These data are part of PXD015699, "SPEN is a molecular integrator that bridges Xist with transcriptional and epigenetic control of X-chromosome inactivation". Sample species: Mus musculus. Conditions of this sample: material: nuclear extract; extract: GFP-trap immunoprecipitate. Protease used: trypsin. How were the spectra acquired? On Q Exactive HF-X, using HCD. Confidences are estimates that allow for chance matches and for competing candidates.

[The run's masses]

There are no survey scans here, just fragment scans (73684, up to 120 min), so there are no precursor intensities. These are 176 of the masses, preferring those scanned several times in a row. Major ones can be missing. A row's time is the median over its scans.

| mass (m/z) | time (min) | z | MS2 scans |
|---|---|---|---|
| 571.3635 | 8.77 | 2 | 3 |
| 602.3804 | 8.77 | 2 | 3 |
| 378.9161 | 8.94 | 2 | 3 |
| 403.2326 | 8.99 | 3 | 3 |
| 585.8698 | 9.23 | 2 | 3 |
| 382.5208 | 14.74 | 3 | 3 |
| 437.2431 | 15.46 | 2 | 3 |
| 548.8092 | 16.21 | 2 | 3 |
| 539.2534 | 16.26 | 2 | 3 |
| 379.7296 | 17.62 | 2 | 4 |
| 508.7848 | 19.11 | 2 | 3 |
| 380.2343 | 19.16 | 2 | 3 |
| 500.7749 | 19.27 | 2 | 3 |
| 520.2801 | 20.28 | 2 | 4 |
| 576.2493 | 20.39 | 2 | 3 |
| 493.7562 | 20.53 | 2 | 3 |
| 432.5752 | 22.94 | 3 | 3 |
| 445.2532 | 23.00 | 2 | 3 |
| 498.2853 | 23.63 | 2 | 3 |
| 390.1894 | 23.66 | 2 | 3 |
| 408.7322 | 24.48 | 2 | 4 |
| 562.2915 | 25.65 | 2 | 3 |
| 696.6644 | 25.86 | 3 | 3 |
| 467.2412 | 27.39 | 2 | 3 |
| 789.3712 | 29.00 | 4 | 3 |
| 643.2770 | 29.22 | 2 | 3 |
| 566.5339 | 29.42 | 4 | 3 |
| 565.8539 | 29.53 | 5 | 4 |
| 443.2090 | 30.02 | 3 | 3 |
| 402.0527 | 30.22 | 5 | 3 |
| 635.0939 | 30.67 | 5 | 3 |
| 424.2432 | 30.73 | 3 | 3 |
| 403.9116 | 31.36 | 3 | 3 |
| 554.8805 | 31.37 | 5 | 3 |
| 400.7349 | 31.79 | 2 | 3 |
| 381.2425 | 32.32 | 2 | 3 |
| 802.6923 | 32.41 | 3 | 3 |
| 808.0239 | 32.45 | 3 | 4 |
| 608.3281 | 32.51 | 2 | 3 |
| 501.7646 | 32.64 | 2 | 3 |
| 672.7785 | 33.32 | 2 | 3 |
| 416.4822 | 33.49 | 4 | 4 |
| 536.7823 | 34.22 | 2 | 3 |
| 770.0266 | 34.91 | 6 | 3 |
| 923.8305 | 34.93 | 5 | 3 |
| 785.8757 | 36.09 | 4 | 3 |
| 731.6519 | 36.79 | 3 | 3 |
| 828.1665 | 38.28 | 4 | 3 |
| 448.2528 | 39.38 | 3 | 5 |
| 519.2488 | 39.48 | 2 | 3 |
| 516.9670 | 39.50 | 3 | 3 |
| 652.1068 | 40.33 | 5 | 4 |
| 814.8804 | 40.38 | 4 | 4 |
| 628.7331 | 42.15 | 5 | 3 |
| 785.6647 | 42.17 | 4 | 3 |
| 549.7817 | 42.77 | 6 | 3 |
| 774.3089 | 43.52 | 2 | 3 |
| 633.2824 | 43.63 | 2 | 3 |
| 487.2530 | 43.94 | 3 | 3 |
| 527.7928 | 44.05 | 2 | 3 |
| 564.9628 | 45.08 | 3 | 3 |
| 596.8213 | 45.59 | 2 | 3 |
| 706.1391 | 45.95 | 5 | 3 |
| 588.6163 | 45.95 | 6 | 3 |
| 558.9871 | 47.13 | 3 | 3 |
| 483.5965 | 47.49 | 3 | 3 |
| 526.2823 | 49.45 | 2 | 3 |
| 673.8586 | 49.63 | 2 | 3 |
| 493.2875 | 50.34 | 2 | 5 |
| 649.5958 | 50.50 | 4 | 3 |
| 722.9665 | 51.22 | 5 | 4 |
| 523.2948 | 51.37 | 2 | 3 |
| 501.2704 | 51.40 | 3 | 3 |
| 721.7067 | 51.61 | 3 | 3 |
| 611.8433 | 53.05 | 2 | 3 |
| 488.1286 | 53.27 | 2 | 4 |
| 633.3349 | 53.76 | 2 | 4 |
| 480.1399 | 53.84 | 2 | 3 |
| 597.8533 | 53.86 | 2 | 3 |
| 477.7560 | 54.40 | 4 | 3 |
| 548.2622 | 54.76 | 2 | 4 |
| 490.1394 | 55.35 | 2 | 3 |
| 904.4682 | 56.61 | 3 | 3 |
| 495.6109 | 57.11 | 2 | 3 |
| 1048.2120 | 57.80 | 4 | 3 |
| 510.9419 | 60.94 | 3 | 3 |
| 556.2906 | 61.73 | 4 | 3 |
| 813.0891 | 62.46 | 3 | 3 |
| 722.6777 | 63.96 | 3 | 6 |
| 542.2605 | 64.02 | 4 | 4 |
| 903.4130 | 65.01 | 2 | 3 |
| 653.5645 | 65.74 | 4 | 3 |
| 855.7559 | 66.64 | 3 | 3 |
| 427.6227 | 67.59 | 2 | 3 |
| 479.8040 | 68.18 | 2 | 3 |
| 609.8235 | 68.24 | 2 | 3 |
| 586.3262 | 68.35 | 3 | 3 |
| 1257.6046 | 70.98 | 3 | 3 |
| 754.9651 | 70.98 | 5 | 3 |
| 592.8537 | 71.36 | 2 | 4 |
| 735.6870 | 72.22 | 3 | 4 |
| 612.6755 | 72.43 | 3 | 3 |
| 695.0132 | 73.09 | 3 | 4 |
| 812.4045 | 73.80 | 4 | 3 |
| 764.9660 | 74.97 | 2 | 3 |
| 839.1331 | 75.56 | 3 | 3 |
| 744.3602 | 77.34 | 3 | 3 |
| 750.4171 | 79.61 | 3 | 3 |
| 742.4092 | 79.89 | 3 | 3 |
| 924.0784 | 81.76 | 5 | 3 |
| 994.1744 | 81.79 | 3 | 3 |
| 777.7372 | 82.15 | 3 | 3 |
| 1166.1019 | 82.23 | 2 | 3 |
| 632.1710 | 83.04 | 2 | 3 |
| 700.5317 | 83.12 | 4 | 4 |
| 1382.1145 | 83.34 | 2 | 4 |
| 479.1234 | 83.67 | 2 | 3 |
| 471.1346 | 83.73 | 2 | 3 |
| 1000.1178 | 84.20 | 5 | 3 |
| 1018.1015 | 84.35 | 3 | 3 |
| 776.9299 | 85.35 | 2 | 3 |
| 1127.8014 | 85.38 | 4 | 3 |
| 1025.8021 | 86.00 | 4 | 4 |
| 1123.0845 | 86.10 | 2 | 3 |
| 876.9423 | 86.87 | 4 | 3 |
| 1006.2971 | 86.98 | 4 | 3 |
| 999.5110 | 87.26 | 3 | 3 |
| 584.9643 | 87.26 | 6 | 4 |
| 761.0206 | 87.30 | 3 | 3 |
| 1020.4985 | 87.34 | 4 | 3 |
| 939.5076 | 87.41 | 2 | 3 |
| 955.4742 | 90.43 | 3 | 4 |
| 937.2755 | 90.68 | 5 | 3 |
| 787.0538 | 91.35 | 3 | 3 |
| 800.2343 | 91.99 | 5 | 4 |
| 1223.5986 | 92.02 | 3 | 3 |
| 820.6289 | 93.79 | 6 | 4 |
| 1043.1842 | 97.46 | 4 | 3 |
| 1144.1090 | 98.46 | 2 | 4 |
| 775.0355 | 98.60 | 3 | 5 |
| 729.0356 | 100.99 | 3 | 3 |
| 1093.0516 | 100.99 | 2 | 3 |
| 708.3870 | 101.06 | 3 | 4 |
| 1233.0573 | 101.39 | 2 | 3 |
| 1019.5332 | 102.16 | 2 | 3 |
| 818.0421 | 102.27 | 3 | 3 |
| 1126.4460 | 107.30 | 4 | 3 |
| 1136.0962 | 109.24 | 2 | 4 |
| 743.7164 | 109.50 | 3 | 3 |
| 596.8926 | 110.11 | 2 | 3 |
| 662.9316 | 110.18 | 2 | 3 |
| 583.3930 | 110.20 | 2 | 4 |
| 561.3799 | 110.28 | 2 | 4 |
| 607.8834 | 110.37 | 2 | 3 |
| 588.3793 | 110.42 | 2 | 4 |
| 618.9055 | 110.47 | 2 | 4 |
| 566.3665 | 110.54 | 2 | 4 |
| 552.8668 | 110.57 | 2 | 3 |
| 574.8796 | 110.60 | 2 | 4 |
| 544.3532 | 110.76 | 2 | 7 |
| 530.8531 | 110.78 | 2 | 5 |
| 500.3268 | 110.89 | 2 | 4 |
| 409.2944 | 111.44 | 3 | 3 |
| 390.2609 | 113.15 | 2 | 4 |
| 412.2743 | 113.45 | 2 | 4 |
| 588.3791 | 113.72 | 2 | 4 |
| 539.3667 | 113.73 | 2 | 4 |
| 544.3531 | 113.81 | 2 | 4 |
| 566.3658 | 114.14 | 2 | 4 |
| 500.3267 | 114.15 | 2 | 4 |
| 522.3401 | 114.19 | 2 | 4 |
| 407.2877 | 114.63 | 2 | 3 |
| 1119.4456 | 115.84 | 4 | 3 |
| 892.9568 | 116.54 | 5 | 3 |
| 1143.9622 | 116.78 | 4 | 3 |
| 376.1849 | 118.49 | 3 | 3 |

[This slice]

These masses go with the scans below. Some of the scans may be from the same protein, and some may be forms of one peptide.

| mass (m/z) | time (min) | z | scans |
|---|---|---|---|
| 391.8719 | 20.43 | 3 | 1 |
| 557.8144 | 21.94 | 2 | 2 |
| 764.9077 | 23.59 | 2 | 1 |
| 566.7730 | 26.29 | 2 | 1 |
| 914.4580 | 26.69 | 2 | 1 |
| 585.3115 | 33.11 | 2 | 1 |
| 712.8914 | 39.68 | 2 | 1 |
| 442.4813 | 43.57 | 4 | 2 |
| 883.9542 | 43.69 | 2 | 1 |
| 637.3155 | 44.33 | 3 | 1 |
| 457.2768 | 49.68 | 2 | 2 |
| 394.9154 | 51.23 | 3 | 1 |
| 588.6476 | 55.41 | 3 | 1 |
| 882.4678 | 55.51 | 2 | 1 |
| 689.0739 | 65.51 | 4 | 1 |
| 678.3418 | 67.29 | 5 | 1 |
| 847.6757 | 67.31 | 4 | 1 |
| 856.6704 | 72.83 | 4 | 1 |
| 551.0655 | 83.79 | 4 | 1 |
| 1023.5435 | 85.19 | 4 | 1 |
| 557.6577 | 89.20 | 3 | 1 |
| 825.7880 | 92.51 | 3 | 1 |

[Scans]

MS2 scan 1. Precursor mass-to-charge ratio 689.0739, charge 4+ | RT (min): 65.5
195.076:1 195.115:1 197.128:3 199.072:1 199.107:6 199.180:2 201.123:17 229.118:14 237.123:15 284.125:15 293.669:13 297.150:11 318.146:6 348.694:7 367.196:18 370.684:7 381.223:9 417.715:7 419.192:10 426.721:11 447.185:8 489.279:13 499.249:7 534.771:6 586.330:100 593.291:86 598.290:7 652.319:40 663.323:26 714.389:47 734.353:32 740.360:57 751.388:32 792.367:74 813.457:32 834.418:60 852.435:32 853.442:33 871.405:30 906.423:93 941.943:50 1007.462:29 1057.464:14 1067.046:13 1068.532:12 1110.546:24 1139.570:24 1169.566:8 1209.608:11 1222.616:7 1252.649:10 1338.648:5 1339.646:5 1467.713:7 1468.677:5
Fragment assignments: 367.196 = y3, 593.291 = y5, 297.150 = y5++, 740.360 = y6, 370.684 = y6++, 871.405 = y7, 1057.464 = y9, 663.323 = b11++, 792.367 = b13++, 906.423 = b15++, 941.943 = b16++, 1007.462 = b17++, 201.123 = int(LS), 229.118 = int(ID), 284.125 = int(PEG), 447.185 = int(PEGY)
Interpretation: EIDERNRPLSDEELDAMFPEGYK, good
From: Splicing factor 3B subunit 1 (Sf3b1, Q99NB9)

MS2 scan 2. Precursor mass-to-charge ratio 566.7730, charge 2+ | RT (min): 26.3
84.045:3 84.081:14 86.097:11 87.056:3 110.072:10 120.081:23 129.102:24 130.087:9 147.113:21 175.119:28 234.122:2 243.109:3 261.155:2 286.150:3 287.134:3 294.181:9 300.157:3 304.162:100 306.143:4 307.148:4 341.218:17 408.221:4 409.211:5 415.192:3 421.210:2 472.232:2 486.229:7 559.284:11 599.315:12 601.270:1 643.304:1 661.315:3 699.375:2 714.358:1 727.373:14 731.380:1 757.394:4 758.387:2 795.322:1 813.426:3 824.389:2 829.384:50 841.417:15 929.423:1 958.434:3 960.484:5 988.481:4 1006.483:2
Fragment assignments: 175.119 = y1, 304.162 = y2, 661.315 = y5, 409.211 = y6++, 472.232 = b3, 601.270 = b4, 714.358 = b5, 829.384 = b6, 415.192 = b6++, 958.434 = b7, 286.150 = y2-H2O, 287.134 = y2-NH3, 643.304 = y5-H2O, 929.423 = y7-NH3, 84.045 = immonium E-H2O, 86.097 = immonium L/I
Interpretation: WEREIDER, firm
From: Splicing factor 3B subunit 1 (Sf3b1, Q99NB9)

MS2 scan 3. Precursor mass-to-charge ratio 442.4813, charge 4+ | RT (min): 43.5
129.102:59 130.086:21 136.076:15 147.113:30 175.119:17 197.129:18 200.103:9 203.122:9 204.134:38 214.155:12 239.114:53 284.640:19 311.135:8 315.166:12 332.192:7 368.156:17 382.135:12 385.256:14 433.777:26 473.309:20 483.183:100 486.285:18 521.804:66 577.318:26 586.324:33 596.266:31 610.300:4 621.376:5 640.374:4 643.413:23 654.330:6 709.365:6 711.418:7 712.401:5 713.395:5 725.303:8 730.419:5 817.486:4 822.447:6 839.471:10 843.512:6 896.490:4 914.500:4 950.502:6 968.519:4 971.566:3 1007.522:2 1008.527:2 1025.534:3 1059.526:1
Fragment assignments: 147.113 = y1, 204.134 = y2, 332.192 = y3, 730.419 = y6, 843.512 = y7, 971.566 = y8, 486.285 = y8++, 521.804 = y9++, 586.324 = y10++, 239.114 = b2, 368.156 = b3, 483.183 = b4, 596.266 = b5, 725.303 = b6, 129.102 = y1-H2O, 130.086 = y1-NH3, 315.166 = y3-NH3, 713.395 = y6-NH3, 577.318 = y10-H2O++, 200.103 = int(AQ), 382.135 = int(HED)
Interpretation: THEDIEAQIREIQGK, firm
From: Splicing factor 3B subunit 1 (Sf3b1, Q99NB9)

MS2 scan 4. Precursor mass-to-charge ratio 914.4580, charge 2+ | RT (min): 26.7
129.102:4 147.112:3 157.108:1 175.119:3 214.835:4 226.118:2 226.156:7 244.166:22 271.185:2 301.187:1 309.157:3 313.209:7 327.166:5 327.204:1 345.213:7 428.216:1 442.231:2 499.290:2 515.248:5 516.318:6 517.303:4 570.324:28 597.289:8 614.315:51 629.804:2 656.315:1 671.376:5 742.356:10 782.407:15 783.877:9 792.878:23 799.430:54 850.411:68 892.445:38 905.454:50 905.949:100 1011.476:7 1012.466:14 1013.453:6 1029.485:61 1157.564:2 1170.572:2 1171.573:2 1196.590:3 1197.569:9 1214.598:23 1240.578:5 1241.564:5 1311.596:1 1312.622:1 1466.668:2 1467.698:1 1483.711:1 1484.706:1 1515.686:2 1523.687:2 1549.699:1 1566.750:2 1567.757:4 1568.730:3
Fragment assignments: 147.112 = y1, 244.166 = y2, 345.213 = y3, 570.324 = y6, 671.376 = y7, 799.430 = y8, 1214.598 = y12, 313.209 = b2, 499.290 = b3, 614.315 = b4, 1029.485 = b8, 515.248 = b8++, 629.804 = b10++, 1483.711 = b13, 742.356 = b13++, 792.878 = b14++, 129.102 = y1-H2O, 226.156 = y2-H2O, 327.204 = y3-H2O, 782.407 = y8-NH3, 1196.590 = y12-H2O, 1197.569 = y12-NH3, 656.315 = y13-H2O++, 597.289 = b4-NH3, 1011.476 = b8-H2O, 1012.466 = b8-NH3, 1240.578 = b10-H2O, 1241.564 = b10-NH3, 1466.668 = b13-NH3, 1566.750 = b14-H2O, 783.877 = b14-H2O++, 905.454 = precursor-H2O++, 905.949 = precursor-NH3++, 226.118 = int(PGA), 309.157 = int(QTP-H2O), 327.166 = int(QTP), 1484.706 = b13 iso1
Interpretation: RRWDQTADQTPGATPK, firm
From: Splicing factor 3B subunit 1 (Sf3b1, Q99NB9)

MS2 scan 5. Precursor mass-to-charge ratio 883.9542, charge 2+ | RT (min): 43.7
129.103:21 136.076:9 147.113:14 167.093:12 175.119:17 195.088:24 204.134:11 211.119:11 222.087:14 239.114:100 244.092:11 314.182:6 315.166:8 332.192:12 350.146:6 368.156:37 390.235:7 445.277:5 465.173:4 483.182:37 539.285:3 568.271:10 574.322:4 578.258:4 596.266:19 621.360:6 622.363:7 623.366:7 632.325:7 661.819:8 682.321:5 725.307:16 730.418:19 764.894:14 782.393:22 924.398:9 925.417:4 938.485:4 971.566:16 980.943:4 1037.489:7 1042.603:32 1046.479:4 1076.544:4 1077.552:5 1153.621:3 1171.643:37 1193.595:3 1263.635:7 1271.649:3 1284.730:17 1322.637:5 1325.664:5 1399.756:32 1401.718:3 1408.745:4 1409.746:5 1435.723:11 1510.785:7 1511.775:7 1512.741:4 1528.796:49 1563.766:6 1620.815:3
The same neutral mass as scan 3, in a different charge state and at about the same time. Recurring here: that scan's b4, b5, b6, y1, y2, y3, y6 and y8.
Fragment assignments: 147.113 = y1, 204.134 = y2, 332.192 = y3, 445.277 = y4, 574.322 = y5, 730.418 = y6, 971.566 = y8, 1042.603 = y9, 1171.643 = y10, 1284.730 = y11, 1399.756 = y12, 1528.796 = y13, 764.894 = y13++, 239.114 = b2, 368.156 = b3, 483.182 = b4, 596.266 = b5, 725.307 = b6, 924.398 = b8, 1037.489 = b9, 1193.595 = b10, 1322.637 = b11, 661.819 = b11++, 1435.723 = b12, 1563.766 = b13, 782.393 = b13++, 1620.815 = b14, 129.103 = y1-H2O, 314.182 = y3-H2O, 315.166 = y3-NH3, 1153.621 = y10-H2O, 1510.785 = y13-H2O, 1511.775 = y13-NH3, 350.146 = b3-H2O, 465.173 = b4-H2O, 578.258 = b5-H2O, 211.119 = a2, 568.271 = a5
Interpretation: THEDIEAQIREIQGK, firm
From: Splicing factor 3B subunit 1 (Sf3b1, Q99NB9)

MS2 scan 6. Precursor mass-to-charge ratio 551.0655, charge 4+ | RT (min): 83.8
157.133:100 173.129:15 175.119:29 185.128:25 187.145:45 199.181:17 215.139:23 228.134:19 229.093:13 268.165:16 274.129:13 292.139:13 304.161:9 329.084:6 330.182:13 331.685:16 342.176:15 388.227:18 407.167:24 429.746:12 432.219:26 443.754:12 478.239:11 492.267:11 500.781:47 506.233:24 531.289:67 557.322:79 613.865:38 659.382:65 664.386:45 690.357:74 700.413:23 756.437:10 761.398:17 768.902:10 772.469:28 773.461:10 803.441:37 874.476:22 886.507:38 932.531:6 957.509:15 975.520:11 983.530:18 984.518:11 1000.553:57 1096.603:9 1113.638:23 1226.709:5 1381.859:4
Fragment assignments: 175.119 = y1, 304.161 = y2, 432.219 = y3, 531.289 = y4, 659.382 = y5, 772.469 = y6, 886.507 = y7, 443.754 = y7++, 1000.553 = y8, 500.781 = y8++, 1113.638 = y9, 557.322 = y9++, 1226.709 = y10, 613.865 = y10++, 664.386 = y11++, 756.437 = y13++, 185.128 = b2, 690.357 = b7, 803.441 = b8, 874.476 = b9, 975.520 = b10, 983.530 = y8-NH3, 492.267 = y8-NH3++, 1096.603 = y9-NH3, 957.509 = b10-H2O, 157.133 = a2, 187.145 = int(TL-CO), 215.139 = int(TL), 228.134 = int(LN), 229.093 = int(NN), 268.165 = int(IGP), 292.139 = int(GPH), 342.176 = int(LNN), 407.167 = int(GPHD)
Interpretation: AIGPHDVLATLLNNLKVQER, firm
From: Splicing factor 3B subunit 1 (Sf3b1, Q99NB9)

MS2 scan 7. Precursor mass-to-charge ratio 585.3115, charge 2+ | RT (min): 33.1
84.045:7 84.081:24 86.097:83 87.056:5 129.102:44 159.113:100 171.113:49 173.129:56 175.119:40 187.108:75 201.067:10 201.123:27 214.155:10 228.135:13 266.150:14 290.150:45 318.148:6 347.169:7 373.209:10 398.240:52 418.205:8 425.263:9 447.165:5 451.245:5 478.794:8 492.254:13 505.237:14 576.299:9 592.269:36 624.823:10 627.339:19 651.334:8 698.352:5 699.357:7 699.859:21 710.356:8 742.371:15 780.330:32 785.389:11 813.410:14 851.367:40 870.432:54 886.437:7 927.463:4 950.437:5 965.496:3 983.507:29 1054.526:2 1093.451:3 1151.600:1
Fragment assignments: 398.240 = y4, 627.339 = y6, 742.371 = y7, 813.410 = y8, 870.432 = y9, 983.507 = y10, 492.254 = y10++, 187.108 = b2, 129.102 = y1-H2O, 965.496 = y10-H2O, 159.113 = a2, 576.299 = precursor-H2O++, 171.113 = int(LG), 84.045 = immonium Q-NH3, 84.081 = immonium K-NH3, 86.097 = immonium L/I
Interpretation: SVLGADTQPGPK, firm
From: Lysine-specific demethylase 3B (Kdm3b, Q6ZPY7)

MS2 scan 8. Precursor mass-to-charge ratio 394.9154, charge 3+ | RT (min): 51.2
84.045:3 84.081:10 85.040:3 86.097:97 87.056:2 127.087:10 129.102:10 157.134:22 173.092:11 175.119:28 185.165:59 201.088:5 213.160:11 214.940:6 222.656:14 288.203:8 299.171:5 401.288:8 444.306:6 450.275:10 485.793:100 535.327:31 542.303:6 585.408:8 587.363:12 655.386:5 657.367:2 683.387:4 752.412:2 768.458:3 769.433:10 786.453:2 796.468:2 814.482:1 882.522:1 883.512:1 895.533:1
Fragment assignments: 175.119 = y1, 288.203 = y2, 444.306 = y3, 222.656 = y3++, 786.453 = y6, 450.275 = y7++, 485.793 = y8++, 535.327 = y9++, 213.160 = b2, 895.533 = b8, 542.303 = y4-NH3, 655.386 = y5-NH3, 769.433 = y6-NH3, 882.522 = y7-NH3, 185.165 = a2, 299.171 = int(ALN), 86.097 = immonium L/I, 87.056 = immonium N
Interpretation: LVALNLDRIR, firm
From: Small ribosomal subunit protein bS16m (Mrps16, Q9CPX7)

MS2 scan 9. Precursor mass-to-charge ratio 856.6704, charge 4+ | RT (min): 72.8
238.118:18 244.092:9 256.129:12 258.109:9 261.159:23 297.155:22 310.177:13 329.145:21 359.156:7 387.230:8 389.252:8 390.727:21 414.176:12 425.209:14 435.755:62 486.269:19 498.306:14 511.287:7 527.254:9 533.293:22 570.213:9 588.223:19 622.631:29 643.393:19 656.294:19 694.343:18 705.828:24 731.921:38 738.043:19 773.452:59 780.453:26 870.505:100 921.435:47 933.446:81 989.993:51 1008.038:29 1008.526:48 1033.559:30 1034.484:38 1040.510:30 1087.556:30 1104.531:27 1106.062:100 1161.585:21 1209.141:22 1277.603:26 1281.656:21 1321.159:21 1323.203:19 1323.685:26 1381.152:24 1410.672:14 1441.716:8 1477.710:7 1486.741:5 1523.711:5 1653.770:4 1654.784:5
Fragment assignments: 389.252 = y3, 773.452 = y7, 387.230 = y7++, 870.505 = y8, 435.755 = y8++, 1087.556 = y10, 656.294 = b11++, 705.828 = b12++, 1523.711 = b13, 933.446 = b16++, 622.631 = b16+++, 989.993 = b17++, 1040.510 = b18++, 1104.531 = b19++, 1277.603 = b22++, 297.155 = b3-H2O, 244.092 = int(QD), 258.109 = int(QE), 359.156 = int(TQE)
Interpretation: KGEREEMQDAHVILNDITQECNPPSSLITR, good
From: Integrin-linked kinase-associated serine/threonine phosphatase 2C (Ilkap, Q8R0F6)
Probable second peptide in the scan: IRLDQDRLPIIEPVINEESEGIDHNIQIR (4+, m/z 856.96): 498.306 = b4, 643.393 = y5, 780.453 = y6, 1281.656 = y11

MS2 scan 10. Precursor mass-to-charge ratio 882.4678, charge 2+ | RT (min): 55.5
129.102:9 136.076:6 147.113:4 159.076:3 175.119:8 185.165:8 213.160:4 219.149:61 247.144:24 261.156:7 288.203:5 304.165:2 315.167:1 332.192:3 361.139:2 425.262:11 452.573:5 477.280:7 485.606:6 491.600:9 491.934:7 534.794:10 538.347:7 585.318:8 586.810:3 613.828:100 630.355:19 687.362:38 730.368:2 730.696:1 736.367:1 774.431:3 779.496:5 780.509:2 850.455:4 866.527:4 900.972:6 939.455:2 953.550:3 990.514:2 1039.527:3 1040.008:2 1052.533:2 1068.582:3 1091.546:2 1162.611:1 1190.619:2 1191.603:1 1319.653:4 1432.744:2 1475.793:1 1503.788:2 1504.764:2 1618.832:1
Fragment assignments: 147.113 = y1, 261.156 = y2, 332.192 = y3, 774.431 = b6, 990.514 = b8, 1091.546 = b9, 1190.619 = b10, 1319.653 = b11, 1432.744 = b12, 1503.788 = b13, 129.102 = y1-H2O, 315.167 = y3-NH3, 586.810 = b10-H2O++, 1475.793 = a13, 136.076 = immonium Y
Interpretation: NYRQLVDTTVELANK, good
From: Splicing factor 3B subunit 1 (Sf3b1, Q99NB9)

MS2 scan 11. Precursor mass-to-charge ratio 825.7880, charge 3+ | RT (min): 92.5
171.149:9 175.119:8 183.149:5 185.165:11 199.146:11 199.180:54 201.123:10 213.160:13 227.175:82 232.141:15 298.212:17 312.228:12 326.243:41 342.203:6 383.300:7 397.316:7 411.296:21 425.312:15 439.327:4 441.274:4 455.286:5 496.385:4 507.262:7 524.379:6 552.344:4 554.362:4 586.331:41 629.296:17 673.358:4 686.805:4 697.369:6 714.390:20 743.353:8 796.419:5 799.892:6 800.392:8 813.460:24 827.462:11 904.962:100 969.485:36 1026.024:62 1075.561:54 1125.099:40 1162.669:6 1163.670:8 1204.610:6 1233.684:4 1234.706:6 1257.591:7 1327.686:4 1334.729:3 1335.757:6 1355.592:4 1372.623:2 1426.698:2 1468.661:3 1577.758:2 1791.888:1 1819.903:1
Fragment assignments: 175.119 = y1, 232.141 = y2, 507.262 = y8++, 1257.591 = y10, 629.296 = y10++, 1372.623 = y11, 686.805 = y11++, 743.353 = y12++, 799.892 = y13++, 904.962 = y15++, 969.485 = y16++, 1026.024 = y17++, 1075.561 = y18++, 1125.099 = y19++, 227.175 = b2, 326.243 = b3, 425.312 = b4, 1355.592 = y11-NH3, 1468.661 = y12-NH3, 1791.888 = y15-NH3, 199.180 = a2, 397.316 = a4, 185.165 = int(LV-CO), 213.160 = int(LV), 312.228 = int(LVV), 342.203 = int(VIE), 441.274 = int(VVIE), 455.286 = int(LLID), 800.392 = y13++ iso1
Interpretation: ILVVIEPLLIDEDYYARVEGR, firm
From: Splicing factor 3B subunit 1 (Sf3b1, Q99NB9)

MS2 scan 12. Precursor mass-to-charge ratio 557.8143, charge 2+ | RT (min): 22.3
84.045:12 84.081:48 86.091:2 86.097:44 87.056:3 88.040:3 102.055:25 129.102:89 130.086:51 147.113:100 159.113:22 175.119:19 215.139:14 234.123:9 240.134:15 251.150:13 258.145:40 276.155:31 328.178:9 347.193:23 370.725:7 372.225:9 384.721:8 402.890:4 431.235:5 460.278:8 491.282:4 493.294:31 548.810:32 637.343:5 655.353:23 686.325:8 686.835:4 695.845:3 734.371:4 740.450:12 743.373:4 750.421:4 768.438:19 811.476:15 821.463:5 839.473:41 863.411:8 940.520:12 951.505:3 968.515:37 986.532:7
Fragment assignments: 147.113 = y1, 276.155 = y2, 347.193 = y3, 460.278 = y4, 493.294 = y8++, 655.353 = b5, 328.178 = b5++, 768.438 = b6, 384.721 = b6++, 839.473 = b7, 968.515 = b8, 129.102 = y1-H2O, 130.086 = y1-NH3, 258.145 = y2-H2O, 637.343 = b5-H2O, 750.421 = b6-H2O, 821.463 = b7-H2O, 102.055 = a1, 215.139 = a2, 811.476 = a7, 940.520 = a8, 548.810 = precursor-H2O++, 84.045 = immonium E-H2O, 84.081 = immonium K-NH3, 86.097 = immonium L/I
Interpretation: EIRQQLAEK, firm
From: Splicing factor 3B subunit 1 (Sf3b1, Q99NB9)

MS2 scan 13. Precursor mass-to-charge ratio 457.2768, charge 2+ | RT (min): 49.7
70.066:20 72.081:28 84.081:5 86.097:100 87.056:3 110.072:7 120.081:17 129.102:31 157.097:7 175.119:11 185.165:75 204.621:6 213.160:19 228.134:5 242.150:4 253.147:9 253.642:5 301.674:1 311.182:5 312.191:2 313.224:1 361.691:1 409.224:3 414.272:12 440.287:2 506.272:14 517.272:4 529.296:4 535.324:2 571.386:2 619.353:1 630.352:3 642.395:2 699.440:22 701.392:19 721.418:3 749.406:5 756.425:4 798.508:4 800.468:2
Relative to scan 8, this peptide measures about 269.19 Da lighter. Recurring here: that scan's b2 and y1. Moved by the same mass: that scan's y6 to 517.272 (y4 here).
Fragment assignments: 175.119 = y1, 517.272 = y4, 630.352 = y5, 701.392 = y6, 800.468 = y7, 213.160 = b2, 721.418 = b7-H2O, 185.165 = a2, 228.134 = int(LN), 72.081 = immonium V, 86.097 = immonium L/I, 87.056 = immonium N
Interpretation: LVALNLDR, firm
From: Small ribosomal subunit protein bS16m (Mrps16, Q9CPX7)

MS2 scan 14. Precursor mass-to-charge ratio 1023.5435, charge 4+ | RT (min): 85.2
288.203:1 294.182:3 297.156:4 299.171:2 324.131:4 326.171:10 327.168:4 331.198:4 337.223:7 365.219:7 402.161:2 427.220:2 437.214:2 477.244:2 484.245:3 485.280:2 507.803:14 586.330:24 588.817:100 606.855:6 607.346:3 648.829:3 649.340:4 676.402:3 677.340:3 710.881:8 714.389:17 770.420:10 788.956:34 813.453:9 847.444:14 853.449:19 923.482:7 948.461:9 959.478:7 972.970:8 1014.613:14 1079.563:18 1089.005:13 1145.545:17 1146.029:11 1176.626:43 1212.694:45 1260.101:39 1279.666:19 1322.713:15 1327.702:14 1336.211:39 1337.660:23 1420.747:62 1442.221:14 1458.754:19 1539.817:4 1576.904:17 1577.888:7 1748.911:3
Fragment assignments: 649.340 = y7, 1079.563 = y11, 1176.626 = y12, 588.817 = y12++, 1420.747 = y14, 710.881 = y14++, 959.478 = b9, 648.829 = b12++, 677.340 = b13++, 484.245 = b14+++, 1748.911 = b17, 923.482 = b18++, 1279.666 = b25++, 853.449 = b25+++, 1336.211 = b26++, 1327.702 = b26-NH3++, 294.182 = int(PPV), 326.171 = int(PLD), 327.168 = int(PQT), 427.220 = int(TPLD)
Interpretation: TEGSSLRDLLHSGPGKLPQTPLDTGIPFPPVFSSSSAVAK, good
From: Lysine-specific demethylase 3B (Kdm3b, Q6ZPY7)

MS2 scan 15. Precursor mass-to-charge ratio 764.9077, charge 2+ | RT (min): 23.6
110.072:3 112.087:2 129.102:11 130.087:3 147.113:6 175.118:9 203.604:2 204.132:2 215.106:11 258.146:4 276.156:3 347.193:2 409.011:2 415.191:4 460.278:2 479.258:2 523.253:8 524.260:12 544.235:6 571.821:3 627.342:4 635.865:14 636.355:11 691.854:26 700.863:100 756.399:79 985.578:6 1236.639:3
Relative to scan 12, this peptide measures about 414.19 Da heavier. Recurring here: that scan's y1, y2, y3 and y4.
Fragment assignments: 147.113 = y1, 276.156 = y2, 347.193 = y3, 460.278 = y4, 985.578 = y8, 635.865 = y10++, 415.191 = b3, 544.235 = b4, 691.854 = b11++, 129.102 = y1-H2O, 130.087 = y1-NH3, 258.146 = y2-H2O, 1236.639 = b10-NH3, 756.399 = precursor-NH3++, 112.087 = immonium R-NH3
Interpretation: EEREIRQQLAEK, firm
From: Splicing factor 3B subunit 1 (Sf3b1, Q99NB9)

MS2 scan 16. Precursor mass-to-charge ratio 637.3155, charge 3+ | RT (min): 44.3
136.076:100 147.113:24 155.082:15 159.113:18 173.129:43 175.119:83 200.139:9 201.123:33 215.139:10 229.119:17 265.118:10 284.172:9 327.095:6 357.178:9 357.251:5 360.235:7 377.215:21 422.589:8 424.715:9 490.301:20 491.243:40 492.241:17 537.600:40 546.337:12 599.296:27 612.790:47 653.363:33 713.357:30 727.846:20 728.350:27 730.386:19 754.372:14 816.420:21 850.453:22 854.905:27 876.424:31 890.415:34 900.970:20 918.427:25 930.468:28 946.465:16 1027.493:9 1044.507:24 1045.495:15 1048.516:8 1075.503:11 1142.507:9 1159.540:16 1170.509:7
Fragment assignments: 175.119 = y1, 492.241 = y3, 424.715 = y6++, 599.296 = y9++, 727.846 = y12++, 537.600 = y13+++, 713.357 = b7, 357.178 = b7++, 876.424 = b8, 918.427 = y7-NH3, 854.905 = y14-NH3++, 890.415 = y15-NH3++, 1044.507 = b10-H2O, 1045.495 = b10-NH3, 136.076 = immonium Y, 728.350 = y12++ iso1
Interpretation: IADRGAEYVSAREWMR, good
From: Splicing factor 3B subunit 1 (Sf3b1, Q99NB9)
Probable second peptide in the scan: LDNGGYYITTR (2+, m/z 636.82): 229.119 = b2, 377.215 = y3, 490.301 = y4, 653.363 = y5, 816.420 = y6, 930.468 = y8, 1159.540 = y10

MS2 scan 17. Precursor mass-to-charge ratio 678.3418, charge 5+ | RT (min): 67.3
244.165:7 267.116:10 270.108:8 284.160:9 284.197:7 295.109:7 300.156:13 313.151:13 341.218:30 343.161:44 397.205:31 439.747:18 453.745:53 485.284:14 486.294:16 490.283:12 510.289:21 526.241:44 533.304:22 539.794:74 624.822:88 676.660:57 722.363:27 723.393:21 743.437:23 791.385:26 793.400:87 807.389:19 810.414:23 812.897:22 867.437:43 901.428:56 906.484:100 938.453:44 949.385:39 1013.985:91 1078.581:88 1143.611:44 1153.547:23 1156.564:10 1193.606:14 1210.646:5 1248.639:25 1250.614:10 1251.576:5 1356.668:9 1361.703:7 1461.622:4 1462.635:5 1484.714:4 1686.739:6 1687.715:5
Fragment assignments: 244.165 = y2, 341.218 = y3, 1078.581 = y9, 539.794 = y9++, 1193.606 = y10, 1356.668 = y11, 807.389 = y13++, 901.428 = y15++, 1013.985 = y17++, 526.241 = b5, 722.363 = b7, 793.400 = b8, 397.205 = b8++, 906.484 = b9, 453.745 = b9++, 510.289 = b10++, 1248.639 = b12, 624.822 = b12++, 284.197 = int(VAL), 313.151 = int(PQS), 343.161 = int(LND)
Interpretation: PGYHAPVALLNDIPQSTEQYDPFAEHRPPK, firm
From: Splicing factor 3B subunit 1 (Sf3b1, Q99NB9)

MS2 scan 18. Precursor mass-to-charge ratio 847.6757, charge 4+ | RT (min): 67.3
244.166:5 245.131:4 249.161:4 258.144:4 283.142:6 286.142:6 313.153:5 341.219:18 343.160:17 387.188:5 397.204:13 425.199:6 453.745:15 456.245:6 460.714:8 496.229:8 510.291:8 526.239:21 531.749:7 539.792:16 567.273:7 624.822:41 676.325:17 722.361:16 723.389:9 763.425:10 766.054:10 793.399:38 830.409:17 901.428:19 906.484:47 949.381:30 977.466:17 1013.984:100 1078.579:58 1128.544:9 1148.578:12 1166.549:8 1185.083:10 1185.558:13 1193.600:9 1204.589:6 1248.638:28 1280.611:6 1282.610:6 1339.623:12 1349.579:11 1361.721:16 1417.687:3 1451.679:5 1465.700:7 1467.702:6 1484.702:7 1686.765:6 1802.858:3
Same neutral mass as scan 17, at another charge and at about the same time. Recurring here: that scan's b12++, y2, y3, y9, y9++, y10, y15++ and y17++.
Fragment assignments: 244.166 = y2, 341.219 = y3, 249.161 = y4++, 763.425 = y6, 1078.579 = y9, 539.792 = y9++, 1193.600 = y10, 901.428 = y15++, 1013.984 = y17++, 676.325 = y17+++, 526.239 = b5, 722.361 = b7, 793.399 = b8, 397.204 = b8++, 906.484 = b9, 453.745 = b9++, 510.291 = b10++, 1248.638 = b12, 624.822 = b12++, 1361.721 = b13, 1467.702 = y12-NH3, 313.153 = int(PQS), 343.160 = int(LND), 456.245 = int(LLND)
Interpretation: PGYHAPVALLNDIPQSTEQYDPFAEHRPPK, firm
From: Splicing factor 3B subunit 1 (Sf3b1, Q99NB9)

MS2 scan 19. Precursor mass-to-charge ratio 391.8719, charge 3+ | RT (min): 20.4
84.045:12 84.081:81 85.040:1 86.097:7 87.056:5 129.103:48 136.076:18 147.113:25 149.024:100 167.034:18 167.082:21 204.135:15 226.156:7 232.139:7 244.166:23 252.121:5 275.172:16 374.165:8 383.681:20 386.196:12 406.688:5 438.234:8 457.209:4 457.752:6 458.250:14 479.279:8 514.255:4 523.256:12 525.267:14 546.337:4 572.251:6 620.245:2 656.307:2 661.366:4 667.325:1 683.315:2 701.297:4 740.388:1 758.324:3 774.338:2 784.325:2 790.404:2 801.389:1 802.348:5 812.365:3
Fragment assignments: 147.113 = y1, 244.166 = y2, 523.256 = y8++, 514.255 = b8++, 129.103 = y1-H2O, 226.156 = y2-H2O, 572.251 = y5-NH3, 758.324 = y6-NH3, 683.315 = b5-NH3, 812.365 = b6-NH3, 406.688 = b6-NH3++, 457.209 = b7-NH3++, 386.196 = precursor-NH3+++, 84.045 = immonium E-H2O, 84.081 = immonium K-NH3, 87.056 = immonium N
Interpretation: KNRWDETPK, good
From: Splicing factor 3B subunit 1 (Sf3b1, Q99NB9)
Probable second peptide in the scan: QMSYAGK (2+, m/z 392.69): 204.135 = y2, 275.172 = y3, 438.234 = y4, 525.267 = y5, 656.307 = y6

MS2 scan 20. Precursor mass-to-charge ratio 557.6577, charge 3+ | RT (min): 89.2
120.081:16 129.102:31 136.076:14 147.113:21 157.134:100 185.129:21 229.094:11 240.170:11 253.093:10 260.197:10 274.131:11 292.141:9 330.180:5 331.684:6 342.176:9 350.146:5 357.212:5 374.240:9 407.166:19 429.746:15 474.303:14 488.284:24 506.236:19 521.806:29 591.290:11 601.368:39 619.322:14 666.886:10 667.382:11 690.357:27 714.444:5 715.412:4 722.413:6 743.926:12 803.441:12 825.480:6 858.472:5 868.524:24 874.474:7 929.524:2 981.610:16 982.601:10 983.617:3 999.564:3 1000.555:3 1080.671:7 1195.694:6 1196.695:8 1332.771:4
Compared with scan 6, the neutral mass is about 530.28 Da lighter. The peaks in common include scan 6's b2, b7, b8 and b9.
Fragment assignments: 147.113 = y1, 260.197 = y2, 374.240 = y3, 488.284 = y4, 601.368 = y5, 714.444 = y6, 868.524 = y8, 981.610 = y9, 1080.671 = y10, 1195.694 = y11, 1332.771 = y12, 666.886 = y12++, 715.412 = y13++, 743.926 = y14++, 185.129 = b2, 591.290 = b6, 690.357 = b7, 803.441 = b8, 874.474 = b9, 129.102 = y1-H2O, 357.212 = y3-NH3, 157.134 = a2, 229.094 = int(NN), 253.093 = int(HD), 292.141 = int(GPH), 342.176 = int(LNN), 350.146 = int(PHD), 407.166 = int(GPHD), 667.382 = y12++ iso1, 1196.695 = y11 iso1
Interpretation: AIGPHDVLAT(-h2o)LLNNLK, good
From: Splicing factor 3B subunit 1 (Sf3b1, Q99NB9)

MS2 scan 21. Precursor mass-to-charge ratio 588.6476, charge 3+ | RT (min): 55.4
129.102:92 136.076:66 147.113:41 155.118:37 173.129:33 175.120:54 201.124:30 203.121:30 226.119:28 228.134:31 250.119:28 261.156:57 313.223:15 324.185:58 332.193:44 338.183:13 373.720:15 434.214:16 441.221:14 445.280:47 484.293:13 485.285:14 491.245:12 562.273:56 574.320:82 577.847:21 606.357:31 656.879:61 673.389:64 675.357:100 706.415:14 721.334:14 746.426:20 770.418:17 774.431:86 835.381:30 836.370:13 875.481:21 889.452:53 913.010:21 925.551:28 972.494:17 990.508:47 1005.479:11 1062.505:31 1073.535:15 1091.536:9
The same neutral mass as scan 10, in a different charge state and at about the same time. Recurring here: that scan's b6, b8, y1, y2 and y3.
Fragment assignments: 147.113 = y1, 261.156 = y2, 332.193 = y3, 445.280 = y4, 574.320 = y5, 673.389 = y6, 875.481 = y8, 434.214 = b3, 562.273 = b4, 675.357 = b5, 338.183 = b5++, 774.431 = b6, 889.452 = b7, 990.508 = b8, 129.102 = y1-H2O, 972.494 = b8-H2O, 1073.535 = b9-H2O, 250.119 = a2, 746.426 = a6, 173.129 = int(TV-CO), 201.124 = int(TV), 136.076 = immonium Y
Interpretation: NYRQLVDTTVELANK, firm
From: Splicing factor 3B subunit 1 (Sf3b1, Q99NB9)

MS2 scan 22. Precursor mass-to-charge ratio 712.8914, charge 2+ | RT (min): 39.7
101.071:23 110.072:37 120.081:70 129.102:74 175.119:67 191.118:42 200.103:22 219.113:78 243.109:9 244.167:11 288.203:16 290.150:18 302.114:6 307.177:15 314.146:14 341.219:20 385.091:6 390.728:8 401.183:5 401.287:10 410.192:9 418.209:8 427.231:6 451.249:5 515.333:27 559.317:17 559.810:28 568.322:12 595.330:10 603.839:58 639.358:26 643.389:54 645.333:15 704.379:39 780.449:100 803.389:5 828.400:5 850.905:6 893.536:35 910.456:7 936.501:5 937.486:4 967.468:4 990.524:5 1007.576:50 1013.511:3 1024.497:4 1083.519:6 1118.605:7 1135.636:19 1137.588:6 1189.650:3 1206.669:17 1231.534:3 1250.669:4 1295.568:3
Fragment assignments: 175.119 = y1, 288.203 = y2, 401.287 = y3, 515.333 = y4, 643.389 = y5, 780.449 = y6, 390.728 = y6++, 893.536 = y7, 1007.576 = y8, 1135.636 = y9, 568.322 = y9++, 1206.669 = y10, 603.839 = y10++, 639.358 = y11++, 219.113 = b2, 290.150 = b3, 418.209 = b4, 645.333 = b6, 910.456 = b8, 1024.497 = b9, 1137.588 = b10, 1250.669 = b11, 1118.605 = y9-NH3, 559.810 = y9-NH3++, 1189.650 = y10-NH3, 595.330 = y10-NH3++, 401.183 = b4-NH3, 191.118 = a2, 704.379 = precursor-NH3++, 200.103 = int(AQ), 243.109 = int(QN), 314.146 = int(AQN), 341.219 = int(NLI), 427.231 = int(AQNL), 101.071 = immonium Q, 110.072 = immonium H, 120.081 = immonium F
Interpretation: FAAQNLHQNLIR, firm
From: Integrin-linked kinase-associated serine/threonine phosphatase 2C (Ilkap, Q8R0F6)

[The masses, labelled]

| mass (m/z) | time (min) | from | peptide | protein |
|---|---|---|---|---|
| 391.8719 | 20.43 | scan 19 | KNRWDETPK | Sf3b1 |
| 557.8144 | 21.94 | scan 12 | EIRQQLAEK | Sf3b1 |
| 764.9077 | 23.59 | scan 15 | EEREIRQQLAEK | Sf3b1 |
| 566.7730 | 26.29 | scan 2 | WEREIDER | Sf3b1 |
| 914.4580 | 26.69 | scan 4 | RRWDQTADQTPGATPK | Sf3b1 |
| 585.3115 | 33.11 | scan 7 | SVLGADTQPGPK | Kdm3b |
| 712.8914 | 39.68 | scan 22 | FAAQNLHQNLIR | Ilkap |
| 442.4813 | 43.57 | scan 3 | THEDIEAQIREIQGK | Sf3b1 |
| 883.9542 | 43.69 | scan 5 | THEDIEAQIREIQGK | Sf3b1 |
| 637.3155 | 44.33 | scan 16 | IADRGAEYVSAREWMR | Sf3b1 |
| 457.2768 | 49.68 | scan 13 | LVALNLDR | Mrps16 |
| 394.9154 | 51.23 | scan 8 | LVALNLDRIR | Mrps16 |
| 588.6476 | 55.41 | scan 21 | NYRQLVDTTVELANK | Sf3b1 |
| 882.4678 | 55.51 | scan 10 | NYRQLVDTTVELANK | Sf3b1 |
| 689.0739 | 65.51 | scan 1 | EIDERNRPLSDEELDAMFPEGYK | Sf3b1 |
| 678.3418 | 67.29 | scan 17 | PGYHAPVALLNDIPQSTEQYDPFAEHRPPK | Sf3b1 |
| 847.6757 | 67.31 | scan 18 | PGYHAPVALLNDIPQSTEQYDPFAEHRPPK | Sf3b1 |
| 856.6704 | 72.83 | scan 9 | KGEREEMQDAHVILNDITQECNPPSSLITR | Ilkap |
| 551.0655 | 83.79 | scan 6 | AIGPHDVLATLLNNLKVQER | Sf3b1 |
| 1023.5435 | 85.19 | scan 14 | TEGSSLRDLLHSGPGKLPQTPLDTGIPFPPVFSSSSAVAK | Kdm3b |
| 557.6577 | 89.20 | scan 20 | AIGPHDVLAT(-h2o)LLNNLK | Sf3b1 |
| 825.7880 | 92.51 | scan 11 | ILVVIEPLLIDEDYYARVEGR | Sf3b1 |

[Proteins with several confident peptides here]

- Scans 1, 2, 3, 4, 5, 6, 10, 11, 12, 15, 16, 17, 18, 19, 20 and 21: 13 peptides of Splicing factor 3B subunit 1 (Sf3b1, Q99NB9). These scans cover residues 7-21, 82-111, 164-175, 198-213, 290-298, 388-413, 574-594, 829-843, 1042-1057 and 1087-1106 of its 1304 residues.
- Scans 7 and 14: 2 peptides of Lysine-specific demethylase 3B (Kdm3b, Q6ZPY7). These scans cover residues 574-585 and 1289-1328 of its 1762 residues.
- Scans 8 and 13: 2 peptides of Small ribosomal subunit protein bS16m (Mrps16, Q9CPX7). These scans cover residues 65-74 of its 135 residues.
- Scans 9 and 22: 2 peptides of Integrin-linked kinase-associated serine/threonine phosphatase 2C (Ilkap, Q8R0F6). These scans cover residues 115-144 and 162-173 of its 392 residues.